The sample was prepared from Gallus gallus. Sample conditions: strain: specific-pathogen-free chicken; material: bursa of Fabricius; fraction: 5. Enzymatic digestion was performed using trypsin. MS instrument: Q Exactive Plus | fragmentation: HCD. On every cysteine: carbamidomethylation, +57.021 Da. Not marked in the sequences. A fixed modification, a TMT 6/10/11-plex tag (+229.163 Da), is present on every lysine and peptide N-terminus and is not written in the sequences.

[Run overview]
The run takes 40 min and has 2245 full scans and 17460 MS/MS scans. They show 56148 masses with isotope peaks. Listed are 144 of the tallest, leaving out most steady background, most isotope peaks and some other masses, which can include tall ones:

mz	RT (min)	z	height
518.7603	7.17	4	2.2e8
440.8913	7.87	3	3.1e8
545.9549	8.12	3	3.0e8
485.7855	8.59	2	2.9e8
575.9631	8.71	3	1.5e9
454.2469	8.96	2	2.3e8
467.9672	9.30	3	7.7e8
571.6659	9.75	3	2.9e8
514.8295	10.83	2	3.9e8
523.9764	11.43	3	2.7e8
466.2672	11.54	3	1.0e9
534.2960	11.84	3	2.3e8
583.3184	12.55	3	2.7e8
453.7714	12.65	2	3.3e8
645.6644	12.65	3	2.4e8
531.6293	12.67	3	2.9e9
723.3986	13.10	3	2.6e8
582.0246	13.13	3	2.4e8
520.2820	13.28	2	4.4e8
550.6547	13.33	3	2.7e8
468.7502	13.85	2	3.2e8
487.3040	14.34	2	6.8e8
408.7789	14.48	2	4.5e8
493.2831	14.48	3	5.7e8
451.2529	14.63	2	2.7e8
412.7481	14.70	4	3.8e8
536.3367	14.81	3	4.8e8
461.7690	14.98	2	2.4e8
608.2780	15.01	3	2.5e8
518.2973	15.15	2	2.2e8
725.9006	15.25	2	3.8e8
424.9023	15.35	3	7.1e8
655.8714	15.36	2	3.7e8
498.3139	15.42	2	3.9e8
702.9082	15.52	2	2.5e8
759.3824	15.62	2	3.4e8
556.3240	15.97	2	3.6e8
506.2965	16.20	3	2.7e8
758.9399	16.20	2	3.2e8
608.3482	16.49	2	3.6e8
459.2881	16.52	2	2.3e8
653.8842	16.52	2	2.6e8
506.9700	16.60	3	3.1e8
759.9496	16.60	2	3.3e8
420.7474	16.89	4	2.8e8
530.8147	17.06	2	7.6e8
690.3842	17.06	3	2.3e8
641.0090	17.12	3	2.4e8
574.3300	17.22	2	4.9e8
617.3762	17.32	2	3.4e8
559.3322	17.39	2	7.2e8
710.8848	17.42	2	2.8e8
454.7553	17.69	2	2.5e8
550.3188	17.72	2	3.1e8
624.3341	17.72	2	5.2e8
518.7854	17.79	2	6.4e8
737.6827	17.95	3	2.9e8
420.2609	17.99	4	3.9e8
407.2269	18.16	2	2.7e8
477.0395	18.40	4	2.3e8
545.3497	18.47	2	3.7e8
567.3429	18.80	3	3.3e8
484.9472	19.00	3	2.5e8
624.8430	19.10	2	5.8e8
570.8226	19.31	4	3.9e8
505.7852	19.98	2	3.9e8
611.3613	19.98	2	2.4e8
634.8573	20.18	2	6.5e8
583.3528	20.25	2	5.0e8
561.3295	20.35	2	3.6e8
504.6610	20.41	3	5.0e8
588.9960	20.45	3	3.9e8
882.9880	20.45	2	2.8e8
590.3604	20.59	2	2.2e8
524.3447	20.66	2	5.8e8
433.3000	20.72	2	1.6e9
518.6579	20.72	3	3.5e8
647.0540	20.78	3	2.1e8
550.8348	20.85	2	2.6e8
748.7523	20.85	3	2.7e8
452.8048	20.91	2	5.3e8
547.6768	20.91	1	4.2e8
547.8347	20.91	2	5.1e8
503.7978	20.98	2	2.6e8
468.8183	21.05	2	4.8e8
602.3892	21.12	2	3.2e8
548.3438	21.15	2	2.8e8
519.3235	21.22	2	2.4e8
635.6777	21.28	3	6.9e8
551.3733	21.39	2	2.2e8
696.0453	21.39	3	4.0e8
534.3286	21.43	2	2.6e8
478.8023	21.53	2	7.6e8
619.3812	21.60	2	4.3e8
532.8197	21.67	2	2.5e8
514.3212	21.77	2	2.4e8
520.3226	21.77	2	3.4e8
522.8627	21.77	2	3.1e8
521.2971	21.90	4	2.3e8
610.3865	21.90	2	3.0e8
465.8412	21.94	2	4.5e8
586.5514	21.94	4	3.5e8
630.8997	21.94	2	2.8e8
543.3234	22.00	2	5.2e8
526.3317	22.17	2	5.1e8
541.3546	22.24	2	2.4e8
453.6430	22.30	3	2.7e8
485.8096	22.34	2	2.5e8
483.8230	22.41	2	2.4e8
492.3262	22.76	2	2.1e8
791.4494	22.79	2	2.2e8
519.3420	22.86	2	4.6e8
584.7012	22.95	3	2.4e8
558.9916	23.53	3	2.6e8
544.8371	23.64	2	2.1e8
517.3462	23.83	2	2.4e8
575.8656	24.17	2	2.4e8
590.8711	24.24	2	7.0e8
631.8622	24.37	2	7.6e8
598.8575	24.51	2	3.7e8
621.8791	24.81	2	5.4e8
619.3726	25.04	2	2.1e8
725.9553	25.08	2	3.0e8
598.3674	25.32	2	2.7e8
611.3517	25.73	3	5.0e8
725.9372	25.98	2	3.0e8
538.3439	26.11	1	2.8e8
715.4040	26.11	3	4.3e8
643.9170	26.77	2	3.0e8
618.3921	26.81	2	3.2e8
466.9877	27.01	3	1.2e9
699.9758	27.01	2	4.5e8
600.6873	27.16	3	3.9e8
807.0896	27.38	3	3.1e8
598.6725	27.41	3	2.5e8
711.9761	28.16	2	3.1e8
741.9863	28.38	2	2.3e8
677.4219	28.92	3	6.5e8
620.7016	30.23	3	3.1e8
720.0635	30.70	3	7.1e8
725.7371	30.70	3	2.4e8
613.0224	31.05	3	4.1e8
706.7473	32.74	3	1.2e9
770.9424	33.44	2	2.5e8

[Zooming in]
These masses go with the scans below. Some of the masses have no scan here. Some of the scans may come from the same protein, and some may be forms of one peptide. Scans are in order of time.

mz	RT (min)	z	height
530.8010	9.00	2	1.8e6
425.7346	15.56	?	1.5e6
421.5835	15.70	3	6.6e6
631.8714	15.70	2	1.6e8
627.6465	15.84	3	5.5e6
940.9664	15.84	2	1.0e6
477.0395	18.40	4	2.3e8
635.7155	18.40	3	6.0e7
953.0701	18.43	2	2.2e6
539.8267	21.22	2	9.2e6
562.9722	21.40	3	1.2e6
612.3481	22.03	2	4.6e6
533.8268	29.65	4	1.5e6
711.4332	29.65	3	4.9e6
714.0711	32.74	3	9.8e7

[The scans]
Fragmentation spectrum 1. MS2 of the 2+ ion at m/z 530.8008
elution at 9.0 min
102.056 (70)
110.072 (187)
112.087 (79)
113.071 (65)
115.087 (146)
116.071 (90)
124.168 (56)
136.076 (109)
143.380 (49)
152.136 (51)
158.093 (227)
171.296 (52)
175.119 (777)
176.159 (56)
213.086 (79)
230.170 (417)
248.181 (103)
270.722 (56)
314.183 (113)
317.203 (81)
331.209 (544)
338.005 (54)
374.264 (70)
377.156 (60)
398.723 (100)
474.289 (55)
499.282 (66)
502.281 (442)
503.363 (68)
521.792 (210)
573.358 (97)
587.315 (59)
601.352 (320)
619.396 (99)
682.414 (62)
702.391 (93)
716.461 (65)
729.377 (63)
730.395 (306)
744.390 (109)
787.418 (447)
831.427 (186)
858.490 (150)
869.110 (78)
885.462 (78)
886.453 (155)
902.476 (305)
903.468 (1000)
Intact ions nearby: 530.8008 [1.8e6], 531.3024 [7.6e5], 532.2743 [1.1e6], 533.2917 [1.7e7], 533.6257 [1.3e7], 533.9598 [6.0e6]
Ion assignments: 175.119 y1 +R; 331.209 y3 +GV; 317.203 b1 +S; 502.281 b3 +GQ; 601.352 b4 +V; 730.395 b5 +E; 787.418 b6 +G; 158.093 y1-17; 314.183 y3-17; 474.289 a3; 573.358 a4; 521.792 precursor-18(2+); 102.056 immonium E; 112.087 immonium R-17; 230.170 intact tag
Matches:
  SGQVEGVR (0.99)
Protein: Bromodomain and WD repeat-containing protein 1 (BRWD1, A0A8V0YI94)

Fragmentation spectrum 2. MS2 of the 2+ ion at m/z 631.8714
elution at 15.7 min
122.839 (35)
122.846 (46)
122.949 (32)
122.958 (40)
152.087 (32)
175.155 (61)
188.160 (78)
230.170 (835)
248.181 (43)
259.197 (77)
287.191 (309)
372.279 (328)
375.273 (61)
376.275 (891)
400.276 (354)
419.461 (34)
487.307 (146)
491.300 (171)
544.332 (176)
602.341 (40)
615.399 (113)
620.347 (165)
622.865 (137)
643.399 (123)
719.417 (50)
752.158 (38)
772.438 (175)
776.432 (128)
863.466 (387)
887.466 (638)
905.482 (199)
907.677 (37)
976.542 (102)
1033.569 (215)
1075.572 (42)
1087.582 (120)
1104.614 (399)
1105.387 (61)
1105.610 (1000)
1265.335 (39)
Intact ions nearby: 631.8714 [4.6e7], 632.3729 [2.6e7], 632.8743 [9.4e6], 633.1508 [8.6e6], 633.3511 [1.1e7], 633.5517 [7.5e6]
Ion assignments: 376.275 y1 +K; 491.300 y2 +D; 620.347 y3 +E; 719.417 y4 +V; 776.432 y5 +G; 863.466 y6 +S; 976.542 y7 +I; 287.191 b1 +G; 400.276 b2 +I; 487.307 b3 +S; 544.332 b4 +G; 643.399 b5 +V; 772.438 b6 +E; 887.466 b7 +D; 602.341 y3-18; 259.197 a1; 372.279 a2; 615.399 a5; 622.865 precursor-18(2+); 230.170 intact tag
Matches:
  GISGVEDK (0.99)
Protein: Transketolase (TKT, F1P1A5)

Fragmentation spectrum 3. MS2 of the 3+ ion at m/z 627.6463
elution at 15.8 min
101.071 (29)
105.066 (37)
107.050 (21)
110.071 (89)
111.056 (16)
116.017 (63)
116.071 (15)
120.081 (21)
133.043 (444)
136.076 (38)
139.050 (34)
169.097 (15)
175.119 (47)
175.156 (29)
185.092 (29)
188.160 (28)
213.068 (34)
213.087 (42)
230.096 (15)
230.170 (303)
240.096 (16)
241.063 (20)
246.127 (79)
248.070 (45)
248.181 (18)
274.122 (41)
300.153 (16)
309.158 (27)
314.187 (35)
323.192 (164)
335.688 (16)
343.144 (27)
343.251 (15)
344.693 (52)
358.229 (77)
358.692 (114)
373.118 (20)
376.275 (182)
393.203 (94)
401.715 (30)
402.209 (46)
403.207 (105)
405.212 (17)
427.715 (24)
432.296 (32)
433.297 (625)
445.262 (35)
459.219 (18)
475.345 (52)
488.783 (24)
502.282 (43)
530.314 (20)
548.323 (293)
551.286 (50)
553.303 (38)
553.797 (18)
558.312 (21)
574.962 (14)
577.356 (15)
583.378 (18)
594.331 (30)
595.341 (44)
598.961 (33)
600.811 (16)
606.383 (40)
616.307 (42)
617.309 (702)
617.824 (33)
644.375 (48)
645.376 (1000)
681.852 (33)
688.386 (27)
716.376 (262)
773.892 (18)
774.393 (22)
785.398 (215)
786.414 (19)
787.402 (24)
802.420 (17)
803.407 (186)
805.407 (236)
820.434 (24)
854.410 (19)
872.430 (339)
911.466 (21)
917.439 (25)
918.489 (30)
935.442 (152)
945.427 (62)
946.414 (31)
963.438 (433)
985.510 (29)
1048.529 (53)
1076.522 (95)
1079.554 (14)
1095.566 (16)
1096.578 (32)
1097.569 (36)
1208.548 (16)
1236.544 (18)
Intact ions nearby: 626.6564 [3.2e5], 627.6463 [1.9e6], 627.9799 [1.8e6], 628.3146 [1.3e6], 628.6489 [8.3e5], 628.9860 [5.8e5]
Ion assignments: 376.275 y1 +K; 433.297 y2 +G; 548.323 y3 +D; 645.376 y4 +P; 323.192 y4(2+); 805.407 y5 +C; 403.207 y5(2+); 918.489 y6 +I; 358.229 b1 +Q; 445.262 b2 +S; 502.282 b3 +G; 617.309 b4 +D; 716.376 b5 +V; 803.407 b6 +S; 963.438 b7 +C; 1076.522 b8 +I; 1236.544 b9 +C; 530.314 y3-18; 314.187 y4-18(2+); 787.402 y5-18; 785.398 b6-18; 945.427 b7-18; 946.414 b7-17; 688.386 a5; 935.442 a7; 1048.529 a8; 185.092 internal PD-28; 213.087 internal PD; 246.127 internal CI-28; 248.070 internal SC; 274.122 internal CI; 373.118 internal CPD; 101.071 immonium Q; 133.043 immonium C(cam); 230.170 intact tag
Matches:
  QSGDVSCICPDGK (0.99)
Protein: Low-density lipoprotein receptor-related protein 1 (LRP1, P98157)

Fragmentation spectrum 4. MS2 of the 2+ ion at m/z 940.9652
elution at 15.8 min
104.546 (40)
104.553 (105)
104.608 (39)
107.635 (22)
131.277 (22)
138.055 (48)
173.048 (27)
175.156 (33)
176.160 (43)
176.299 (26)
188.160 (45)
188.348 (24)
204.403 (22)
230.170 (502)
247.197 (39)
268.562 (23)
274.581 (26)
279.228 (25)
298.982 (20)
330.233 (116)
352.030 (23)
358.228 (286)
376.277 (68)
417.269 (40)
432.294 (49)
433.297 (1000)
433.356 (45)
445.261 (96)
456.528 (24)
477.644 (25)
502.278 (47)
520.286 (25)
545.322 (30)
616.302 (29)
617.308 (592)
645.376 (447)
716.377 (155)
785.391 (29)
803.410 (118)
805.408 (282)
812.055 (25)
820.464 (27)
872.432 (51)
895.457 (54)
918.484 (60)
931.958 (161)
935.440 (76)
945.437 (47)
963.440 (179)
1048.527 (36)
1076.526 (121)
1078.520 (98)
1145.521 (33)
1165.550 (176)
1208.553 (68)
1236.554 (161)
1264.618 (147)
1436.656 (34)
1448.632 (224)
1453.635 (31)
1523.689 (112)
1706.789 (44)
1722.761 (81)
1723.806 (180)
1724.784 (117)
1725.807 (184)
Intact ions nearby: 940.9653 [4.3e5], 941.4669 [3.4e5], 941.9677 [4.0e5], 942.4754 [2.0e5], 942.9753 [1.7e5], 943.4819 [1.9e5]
Same neutral mass as scan 3, at another charge and at about the same time. The peaks in common include scan 3's b7, b8, b9, y1, y2, y4, y5 and y6.
Ion assignments: 376.277 y1 +K; 433.297 y2 +G; 645.376 y4 +PD; 805.408 y5 +C; 918.484 y6 +I; 1078.520 y7 +C; 1165.550 y8 +S; 1264.618 y9 +V; 1436.656 y11 +GD; 1523.689 y12 +S; 358.228 b1 +Q; 445.261 b2 +S; 502.278 b3 +G; 617.308 b4 +D; 716.377 b5 +V; 803.410 b6 +S; 963.440 b7 +C; 1076.526 b8 +I; 1236.554 b9 +C; 1448.632 b11 +PD; 785.391 b6-18; 945.437 b7-18; 330.233 a1; 417.269 a2; 935.440 a7; 1048.527 a8; 1208.553 a9; 931.958 precursor-18(2+); 230.170 intact tag
Matches:
  QSGDVSCICPDGK (0.99)
Protein: Low-density lipoprotein receptor-related protein 1 (LRP1, P98157)

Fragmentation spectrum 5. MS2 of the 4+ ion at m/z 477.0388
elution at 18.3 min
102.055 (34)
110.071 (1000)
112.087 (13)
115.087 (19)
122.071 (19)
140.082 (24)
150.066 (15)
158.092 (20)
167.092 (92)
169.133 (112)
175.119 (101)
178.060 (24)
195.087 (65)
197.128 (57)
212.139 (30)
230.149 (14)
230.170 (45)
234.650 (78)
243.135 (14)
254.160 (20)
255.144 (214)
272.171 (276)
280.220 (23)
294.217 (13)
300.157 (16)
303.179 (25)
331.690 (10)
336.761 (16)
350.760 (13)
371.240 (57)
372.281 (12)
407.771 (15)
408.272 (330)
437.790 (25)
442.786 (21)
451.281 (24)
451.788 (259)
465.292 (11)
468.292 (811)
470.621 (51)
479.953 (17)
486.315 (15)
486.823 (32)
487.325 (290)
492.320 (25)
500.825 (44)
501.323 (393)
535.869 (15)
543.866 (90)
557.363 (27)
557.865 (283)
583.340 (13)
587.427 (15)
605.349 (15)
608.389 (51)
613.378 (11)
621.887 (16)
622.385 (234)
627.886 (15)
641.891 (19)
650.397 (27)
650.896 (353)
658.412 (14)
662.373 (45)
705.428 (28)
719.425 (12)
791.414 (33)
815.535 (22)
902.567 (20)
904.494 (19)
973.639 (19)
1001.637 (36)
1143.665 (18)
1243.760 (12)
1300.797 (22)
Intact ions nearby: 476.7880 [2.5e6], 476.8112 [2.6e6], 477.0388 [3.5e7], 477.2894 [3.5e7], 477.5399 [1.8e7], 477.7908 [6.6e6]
Ion assignments: 175.119 y1 +R; 272.171 y2 +P; 371.240 y3 +V; 468.292 y4 +P; 234.650 y4(2+); 605.349 y5 +H; 303.179 y5(2+); 662.373 y6 +G; 331.690 y6(2+); 791.414 y7 +E; 904.494 y8 +L; 587.427 b1 +K; 294.217 b1(2+); 350.760 b2(2+) +I; 815.535 b3 +D; 408.272 b3(2+); 902.567 b4 +S; 451.788 b4(2+); 1001.637 b5 +V; 501.323 b5(2+); 557.865 b6(2+) +L; 1243.760 b7 +E; 622.385 b7(2+); 650.896 b8(2+) +G; 719.425 b9(2+) +H; 479.953 b9(3+); 158.092 y1-17; 254.160 y2-18; 255.144 y2-17; 442.786 b4-18(2+); 492.320 b5-18(2+); 613.378 b7-18(2+); 641.891 b8-18(2+); 973.639 a5; 167.092 internal GH-28; 169.133 internal PV-28; 195.087 internal GH; 197.128 internal PV; 243.135 internal LE; 300.157 internal LEG; 102.055 immonium E; 110.071 immonium H; 112.087 immonium R-17; 230.170 intact tag
Matches:
  KIDSVLEGHPVPR (0.99)
Protein: Transketolase (TKT, F1P1A5)

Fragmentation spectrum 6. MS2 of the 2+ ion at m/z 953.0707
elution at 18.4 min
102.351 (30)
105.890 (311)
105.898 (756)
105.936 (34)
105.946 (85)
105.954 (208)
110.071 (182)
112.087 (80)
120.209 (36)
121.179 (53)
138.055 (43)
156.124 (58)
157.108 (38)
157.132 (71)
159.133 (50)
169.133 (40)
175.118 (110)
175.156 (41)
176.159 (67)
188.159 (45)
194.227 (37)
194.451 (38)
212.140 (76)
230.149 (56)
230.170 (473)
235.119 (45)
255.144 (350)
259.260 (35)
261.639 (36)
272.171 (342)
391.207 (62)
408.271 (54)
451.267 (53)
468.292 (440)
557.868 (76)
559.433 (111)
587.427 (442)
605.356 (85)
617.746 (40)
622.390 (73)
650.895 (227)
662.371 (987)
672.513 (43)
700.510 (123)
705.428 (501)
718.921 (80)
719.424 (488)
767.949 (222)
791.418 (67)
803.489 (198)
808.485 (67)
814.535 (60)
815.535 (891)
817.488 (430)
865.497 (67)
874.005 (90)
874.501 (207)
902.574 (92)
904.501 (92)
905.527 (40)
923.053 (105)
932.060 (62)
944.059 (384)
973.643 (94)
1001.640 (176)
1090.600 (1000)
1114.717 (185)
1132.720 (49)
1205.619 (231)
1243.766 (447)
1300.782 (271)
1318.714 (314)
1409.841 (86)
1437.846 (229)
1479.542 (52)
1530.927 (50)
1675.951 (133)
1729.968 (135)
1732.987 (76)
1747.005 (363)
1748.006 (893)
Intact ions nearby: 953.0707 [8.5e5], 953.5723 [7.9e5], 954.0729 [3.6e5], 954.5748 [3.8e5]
Same neutral mass as scan 5, at another charge and at about the same time. Shared peaks include that scan's b9(2+), y1, y2, y4, y5, y6, y7 and y8.
Ion assignments: 175.118 y1 +R; 272.171 y2 +P; 468.292 y4 +PV; 605.356 y5 +H; 662.371 y6 +G; 791.418 y7 +E; 904.501 y8 +L; 1090.600 y10 +SV; 1205.619 y11 +D; 1318.714 y12 +I; 587.427 b1 +K; 700.510 b2 +I; 815.535 b3 +D; 902.574 b4 +S; 1001.640 b5 +V; 1114.717 b6 +L; 557.868 b6(2+); 1243.766 b7 +E; 622.390 b7(2+); 1300.782 b8 +G; 650.895 b8(2+); 1437.846 b9 +H; 719.424 b9(2+); 767.949 b10(2+) +P; 817.488 b11(2+) +V; 157.108 y1-18; 255.144 y2-17; 451.267 y4-17; 808.485 b11-18(2+); 559.433 a1; 672.513 a2; 973.643 a5; 1409.841 a9; 944.059 precursor-18(2+); 235.119 internal HP; 391.207 internal GHPV; 110.071 immonium H; 112.087 immonium R-17; 230.170 intact tag
Matches:
  KIDSVLEGHPVPR (0.99)
Protein: Transketolase (TKT, F1P1A5)

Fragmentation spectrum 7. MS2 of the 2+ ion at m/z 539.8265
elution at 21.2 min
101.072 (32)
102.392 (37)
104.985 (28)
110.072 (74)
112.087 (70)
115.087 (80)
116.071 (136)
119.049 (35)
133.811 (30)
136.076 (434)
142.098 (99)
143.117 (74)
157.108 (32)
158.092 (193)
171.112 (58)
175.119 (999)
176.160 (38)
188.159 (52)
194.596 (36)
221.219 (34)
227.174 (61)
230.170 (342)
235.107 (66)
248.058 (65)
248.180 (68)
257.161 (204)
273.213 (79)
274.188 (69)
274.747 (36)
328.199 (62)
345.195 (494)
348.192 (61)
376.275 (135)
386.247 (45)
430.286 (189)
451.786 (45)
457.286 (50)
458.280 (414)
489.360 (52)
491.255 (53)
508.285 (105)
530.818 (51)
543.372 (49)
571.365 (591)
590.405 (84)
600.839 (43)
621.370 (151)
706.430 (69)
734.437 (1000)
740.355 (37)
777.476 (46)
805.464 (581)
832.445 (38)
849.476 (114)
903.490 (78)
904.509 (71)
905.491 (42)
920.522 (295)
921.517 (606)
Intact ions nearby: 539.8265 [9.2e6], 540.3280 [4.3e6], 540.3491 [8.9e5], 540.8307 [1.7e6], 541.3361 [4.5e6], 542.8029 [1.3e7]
Ion assignments: 175.119 y1 +R; 274.188 y2 +V; 508.285 y4 +YA; 621.370 y5 +I; 345.195 b1 +D; 458.280 b2 +I; 571.365 b3 +I; 805.464 b5 +YA; 157.108 y1-18; 158.092 y1-17; 257.161 y2-17; 328.199 y3-17; 430.286 a2; 543.372 a3; 530.818 precursor-18(2+); 143.117 internal AV-28; 171.112 internal AV; 227.174 internal II; 235.107 internal YA; 348.192 internal IYA; 112.087 immonium R-17; 136.076 immonium Y; 230.170 intact tag
Matches:
  DIIYAVR (0.99)
Protein: Amidophosphoribosyltransferase (PPAT, P28173)

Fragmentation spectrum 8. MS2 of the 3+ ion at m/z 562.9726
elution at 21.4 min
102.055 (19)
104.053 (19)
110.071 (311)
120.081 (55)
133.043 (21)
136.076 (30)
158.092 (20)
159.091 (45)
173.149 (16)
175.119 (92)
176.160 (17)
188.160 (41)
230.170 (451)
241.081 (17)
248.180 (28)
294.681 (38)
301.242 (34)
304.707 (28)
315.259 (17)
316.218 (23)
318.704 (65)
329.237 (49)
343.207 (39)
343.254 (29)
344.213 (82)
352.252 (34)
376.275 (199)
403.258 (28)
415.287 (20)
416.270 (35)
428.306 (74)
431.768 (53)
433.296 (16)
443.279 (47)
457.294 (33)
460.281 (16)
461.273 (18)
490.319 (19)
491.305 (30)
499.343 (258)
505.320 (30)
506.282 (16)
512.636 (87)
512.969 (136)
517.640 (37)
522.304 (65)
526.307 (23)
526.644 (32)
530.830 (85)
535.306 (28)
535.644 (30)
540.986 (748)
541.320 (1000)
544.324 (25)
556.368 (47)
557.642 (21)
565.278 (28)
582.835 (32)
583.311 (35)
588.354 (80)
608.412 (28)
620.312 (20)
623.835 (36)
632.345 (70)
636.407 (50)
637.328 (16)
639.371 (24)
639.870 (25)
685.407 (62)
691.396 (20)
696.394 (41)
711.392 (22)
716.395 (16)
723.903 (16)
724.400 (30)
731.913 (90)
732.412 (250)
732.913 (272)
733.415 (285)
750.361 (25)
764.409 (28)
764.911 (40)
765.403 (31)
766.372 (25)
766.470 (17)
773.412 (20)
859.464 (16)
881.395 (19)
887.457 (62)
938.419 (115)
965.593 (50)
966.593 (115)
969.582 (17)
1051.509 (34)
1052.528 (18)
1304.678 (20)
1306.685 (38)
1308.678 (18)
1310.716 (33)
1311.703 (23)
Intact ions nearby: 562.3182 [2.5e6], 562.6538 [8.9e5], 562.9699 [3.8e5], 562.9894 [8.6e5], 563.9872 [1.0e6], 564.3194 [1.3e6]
Ion assignments: 175.119 y1 +R; 522.304 y4 +FTV; 637.328 y5 +D; 766.372 y6 +E; 881.395 y7 +D; 938.419 y8 +G; 1051.509 y9 +I; 329.237 b1 +V; 428.306 b2 +V; 499.343 b3 +A; 636.407 b4 +H; 318.704 b4(2+); 461.273 b7(2+) +IGD; 583.311 b9(2+) +ED; 158.092 y1-17; 620.312 y5-17; 301.242 a1; 102.055 immonium E; 110.071 immonium H; 120.081 immonium F; 230.170 intact tag
Matches:
  VVAHIGDEDFTVR (0.99)
Protein: Disintegrin and metalloproteinase domain-containing protein 17 (ADAM17, A0A8V0XKC2)

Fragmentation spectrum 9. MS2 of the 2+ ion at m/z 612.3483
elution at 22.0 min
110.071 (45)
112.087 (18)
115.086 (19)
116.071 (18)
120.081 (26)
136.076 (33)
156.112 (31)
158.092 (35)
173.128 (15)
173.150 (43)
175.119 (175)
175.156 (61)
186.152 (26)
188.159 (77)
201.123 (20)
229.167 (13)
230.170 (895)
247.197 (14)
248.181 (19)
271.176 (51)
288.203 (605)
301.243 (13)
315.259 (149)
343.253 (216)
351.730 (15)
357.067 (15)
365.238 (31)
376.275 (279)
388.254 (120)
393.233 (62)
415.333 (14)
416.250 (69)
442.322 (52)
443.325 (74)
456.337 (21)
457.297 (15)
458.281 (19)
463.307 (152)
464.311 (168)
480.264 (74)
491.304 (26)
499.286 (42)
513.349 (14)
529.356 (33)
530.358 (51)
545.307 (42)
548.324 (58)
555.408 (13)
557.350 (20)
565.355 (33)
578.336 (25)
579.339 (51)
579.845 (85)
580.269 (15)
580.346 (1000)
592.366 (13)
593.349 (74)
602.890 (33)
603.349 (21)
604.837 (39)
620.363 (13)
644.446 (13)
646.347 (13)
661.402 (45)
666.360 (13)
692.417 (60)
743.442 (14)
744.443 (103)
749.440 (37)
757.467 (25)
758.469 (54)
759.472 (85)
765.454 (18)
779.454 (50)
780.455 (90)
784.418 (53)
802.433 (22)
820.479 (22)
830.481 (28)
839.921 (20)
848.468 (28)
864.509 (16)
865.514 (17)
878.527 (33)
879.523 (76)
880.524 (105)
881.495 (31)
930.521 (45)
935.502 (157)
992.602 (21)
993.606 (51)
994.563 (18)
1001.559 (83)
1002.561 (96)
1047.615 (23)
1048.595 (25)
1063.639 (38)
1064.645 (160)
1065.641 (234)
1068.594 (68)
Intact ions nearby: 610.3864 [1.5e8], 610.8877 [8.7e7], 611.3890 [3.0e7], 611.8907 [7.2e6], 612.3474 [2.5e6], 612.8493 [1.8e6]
Ion assignments: 175.119 y1 +R; 288.203 y2 +L; 743.442 y7; 393.233 b1 +Y; 480.264 b2 +S; 593.349 b3 +I; 692.417 b4 +V; 749.440 b5 +G; 820.479 b6 +A; 935.502 b7 +D; 1048.595 b8 +L; 158.092 y1-17; 271.176 y2-17; 365.238 a1; 565.355 a3; 112.087 immonium R-17; 136.076 immonium Y; 230.170 intact tag; 744.443 y7 13C
Matches:
  YSIVGADLR picked at isotope +1 (0.90)
Protein: Leucine carboxyl methyltransferase 1 (LCMT1, A0A8V0ZCR4)

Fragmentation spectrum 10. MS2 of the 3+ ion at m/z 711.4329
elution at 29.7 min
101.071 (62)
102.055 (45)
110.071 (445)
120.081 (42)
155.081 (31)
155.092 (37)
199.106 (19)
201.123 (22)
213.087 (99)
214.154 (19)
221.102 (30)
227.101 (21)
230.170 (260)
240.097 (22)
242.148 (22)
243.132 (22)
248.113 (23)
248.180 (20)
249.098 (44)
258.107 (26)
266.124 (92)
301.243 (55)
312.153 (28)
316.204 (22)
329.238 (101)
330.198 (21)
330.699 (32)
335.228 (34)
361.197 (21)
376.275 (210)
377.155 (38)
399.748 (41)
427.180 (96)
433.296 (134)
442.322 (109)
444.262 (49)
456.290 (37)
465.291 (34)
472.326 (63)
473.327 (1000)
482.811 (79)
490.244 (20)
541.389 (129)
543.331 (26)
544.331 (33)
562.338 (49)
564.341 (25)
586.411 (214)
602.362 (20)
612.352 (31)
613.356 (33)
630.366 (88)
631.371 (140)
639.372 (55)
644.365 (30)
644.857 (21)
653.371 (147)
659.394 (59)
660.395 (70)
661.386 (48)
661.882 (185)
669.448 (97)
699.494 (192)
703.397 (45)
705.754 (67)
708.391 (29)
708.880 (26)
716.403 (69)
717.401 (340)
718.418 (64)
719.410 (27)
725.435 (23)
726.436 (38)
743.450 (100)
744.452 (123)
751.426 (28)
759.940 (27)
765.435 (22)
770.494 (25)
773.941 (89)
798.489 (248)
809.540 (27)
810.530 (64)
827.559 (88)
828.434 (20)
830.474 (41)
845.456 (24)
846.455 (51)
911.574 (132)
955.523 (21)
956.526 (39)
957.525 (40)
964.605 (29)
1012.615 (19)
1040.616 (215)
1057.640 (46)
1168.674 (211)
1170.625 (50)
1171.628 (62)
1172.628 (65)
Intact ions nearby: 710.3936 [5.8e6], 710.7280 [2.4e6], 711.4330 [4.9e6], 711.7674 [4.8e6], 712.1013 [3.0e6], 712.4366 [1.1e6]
Ion assignments: 376.275 y1 +K; 473.327 y2 +P; 586.411 y3 +L; 699.494 y4 +L; 827.559 y5 +Q; 964.605 y6 +H; 482.811 y6(2+); 329.238 b1 +V; 442.322 b2 +L; 541.389 b3 +V; 669.448 b4 +Q; 798.489 b5 +E; 911.574 b6 +L; 1040.616 b7 +E; 1168.674 b8 +Q; 653.371 b9(2+) +H; 717.401 b10(2+) +Q; 773.941 b11(2+) +L; 810.530 y5-17; 659.394 y9-17(2+); 644.365 b9-18(2+); 644.857 b9-17(2+); 708.391 b10-18(2+); 708.880 b10-17(2+); 765.435 b11-17(2+); 301.243 a1; 770.494 a5; 1012.615 a7; 705.754 precursor-17(3+); 214.154 internal QL-28; 240.097 internal QE-18; 242.148 internal QL; 243.132 internal EL; 258.107 internal QE; 266.124 internal QH; 101.071 immonium Q; 102.055 immonium E; 110.071 immonium H; 230.170 intact tag
Matches:
  VLVQELEQHQLLPK (0.99)
Protein: Bromodomain and WD repeat-containing protein 1 (BRWD1, A0A8V0YI94)

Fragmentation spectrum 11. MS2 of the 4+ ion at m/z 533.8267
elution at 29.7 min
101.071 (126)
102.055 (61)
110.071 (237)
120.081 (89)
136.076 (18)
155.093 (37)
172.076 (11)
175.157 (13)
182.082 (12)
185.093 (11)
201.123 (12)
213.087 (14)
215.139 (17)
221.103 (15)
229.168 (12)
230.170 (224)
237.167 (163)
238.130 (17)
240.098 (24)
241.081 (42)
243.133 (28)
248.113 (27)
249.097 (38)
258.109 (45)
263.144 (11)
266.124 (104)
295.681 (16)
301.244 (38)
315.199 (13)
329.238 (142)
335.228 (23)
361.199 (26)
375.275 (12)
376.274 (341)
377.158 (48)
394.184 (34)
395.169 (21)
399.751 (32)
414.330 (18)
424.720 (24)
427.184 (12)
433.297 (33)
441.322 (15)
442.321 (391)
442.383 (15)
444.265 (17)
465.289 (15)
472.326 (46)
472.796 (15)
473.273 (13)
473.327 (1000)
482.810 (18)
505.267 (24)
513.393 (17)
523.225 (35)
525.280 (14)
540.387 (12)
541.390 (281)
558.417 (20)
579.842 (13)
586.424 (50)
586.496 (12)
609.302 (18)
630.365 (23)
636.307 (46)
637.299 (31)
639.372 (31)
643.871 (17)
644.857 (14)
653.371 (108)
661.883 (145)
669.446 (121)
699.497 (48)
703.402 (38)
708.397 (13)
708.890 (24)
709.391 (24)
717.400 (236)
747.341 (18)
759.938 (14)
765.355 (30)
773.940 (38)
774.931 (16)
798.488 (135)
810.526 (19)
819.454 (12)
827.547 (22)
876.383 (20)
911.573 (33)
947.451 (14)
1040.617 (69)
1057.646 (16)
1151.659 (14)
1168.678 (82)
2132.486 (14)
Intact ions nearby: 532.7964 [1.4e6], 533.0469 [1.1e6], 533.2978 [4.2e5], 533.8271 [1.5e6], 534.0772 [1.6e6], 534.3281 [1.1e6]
The same neutral mass as scan 10, at another charge and at about the same time. Recurring here: that scan's b9(2+), b10(2+), b11(2+), y1, y2, y4, y5 and y6(2+).
Ion assignments: 376.274 y1 +K; 473.327 y2 +P; 237.167 y2(2+); 699.497 y4 +LL; 827.547 y5 +Q; 482.810 y6(2+) +H; 329.238 b1 +V; 442.321 b2 +L; 541.390 b3 +V; 669.446 b4 +Q; 798.488 b5 +E; 911.573 b6 +L; 1040.617 b7 +E; 1168.678 b8 +Q; 653.371 b9(2+) +H; 717.400 b10(2+) +Q; 773.940 b11(2+) +L; 810.526 y5-17; 644.857 b9-17(2+); 708.397 b10-18(2+); 708.890 b10-17(2+); 301.244 a1; 414.330 a2; 513.393 a3; 215.139 internal EL-28; 238.130 internal QH-28; 240.098 internal QE-18; 243.133 internal EL; 258.109 internal QE; 266.124 internal QH; 377.158 internal EQH-18; 394.184 internal QHQ; 395.169 internal EQH; 523.225 internal EQHQ; 101.071 immonium Q; 102.055 immonium E; 110.071 immonium H; 230.170 intact tag; 709.391 b10-17(2+) 13C
Matches:
  VLVQELEQHQLLPK (0.99)
Protein: Bromodomain and WD repeat-containing protein 1 (BRWD1, A0A8V0YI94)

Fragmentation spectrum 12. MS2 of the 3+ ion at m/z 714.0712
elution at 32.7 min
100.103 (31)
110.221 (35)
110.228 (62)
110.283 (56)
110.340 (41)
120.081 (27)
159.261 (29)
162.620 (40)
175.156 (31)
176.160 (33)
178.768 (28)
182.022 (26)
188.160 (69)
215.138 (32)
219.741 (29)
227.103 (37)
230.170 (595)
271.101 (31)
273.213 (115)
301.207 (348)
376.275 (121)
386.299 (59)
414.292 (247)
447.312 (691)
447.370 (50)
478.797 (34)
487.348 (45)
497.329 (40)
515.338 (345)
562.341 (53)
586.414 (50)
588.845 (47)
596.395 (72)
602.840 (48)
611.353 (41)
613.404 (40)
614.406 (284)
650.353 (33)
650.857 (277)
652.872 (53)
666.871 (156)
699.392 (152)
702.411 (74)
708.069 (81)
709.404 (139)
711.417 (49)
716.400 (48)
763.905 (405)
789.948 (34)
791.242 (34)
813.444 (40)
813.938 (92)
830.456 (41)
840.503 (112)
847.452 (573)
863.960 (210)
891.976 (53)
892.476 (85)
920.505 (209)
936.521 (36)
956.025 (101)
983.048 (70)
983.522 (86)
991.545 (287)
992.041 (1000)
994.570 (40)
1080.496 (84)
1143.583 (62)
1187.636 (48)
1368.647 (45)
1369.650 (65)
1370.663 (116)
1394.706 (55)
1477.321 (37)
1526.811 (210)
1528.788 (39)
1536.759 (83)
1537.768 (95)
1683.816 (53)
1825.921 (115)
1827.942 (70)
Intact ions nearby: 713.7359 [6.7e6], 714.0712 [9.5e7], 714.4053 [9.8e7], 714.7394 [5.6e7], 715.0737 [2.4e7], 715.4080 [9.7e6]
Ion assignments: no ion series assigned
Matches: no confident match

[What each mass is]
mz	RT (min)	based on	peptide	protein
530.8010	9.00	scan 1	SGQVEGVR	BRWD1
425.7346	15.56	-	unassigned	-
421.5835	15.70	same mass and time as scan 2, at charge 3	GISGVEDK	TKT
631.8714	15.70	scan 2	GISGVEDK	TKT
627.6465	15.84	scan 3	QSGDVSCICPDGK	LRP1
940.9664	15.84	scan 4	QSGDVSCICPDGK	LRP1
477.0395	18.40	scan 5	KIDSVLEGHPVPR	TKT
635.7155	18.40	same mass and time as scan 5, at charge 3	KIDSVLEGHPVPR	TKT
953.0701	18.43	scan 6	KIDSVLEGHPVPR	TKT
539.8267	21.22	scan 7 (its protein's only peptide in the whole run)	DIIYAVR	PPAT (rests on one peptide)
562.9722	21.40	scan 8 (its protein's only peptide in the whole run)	VVAHIGDEDFTVR	ADAM17 (rests on one peptide)
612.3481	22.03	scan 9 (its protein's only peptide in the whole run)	YSIVGADLR picked at isotope +1	LCMT1 (rests on one peptide)
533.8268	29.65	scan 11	VLVQELEQHQLLPK	BRWD1
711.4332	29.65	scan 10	VLVQELEQHQLLPK	BRWD1
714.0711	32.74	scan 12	unassigned	-

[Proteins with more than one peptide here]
- Scans 1, 10 and 11: 2 peptides of Bromodomain and WD repeat-containing protein 1 (BRWD1, A0A8V0YI94). These scans cover residues 40-53 and 714-721 of its 2306 residues.
- Scans 2, 5 and 6: 2 peptides of Transketolase (TKT, F1P1A5). These scans cover residues 102-114 and 247-254 of its 627 residues.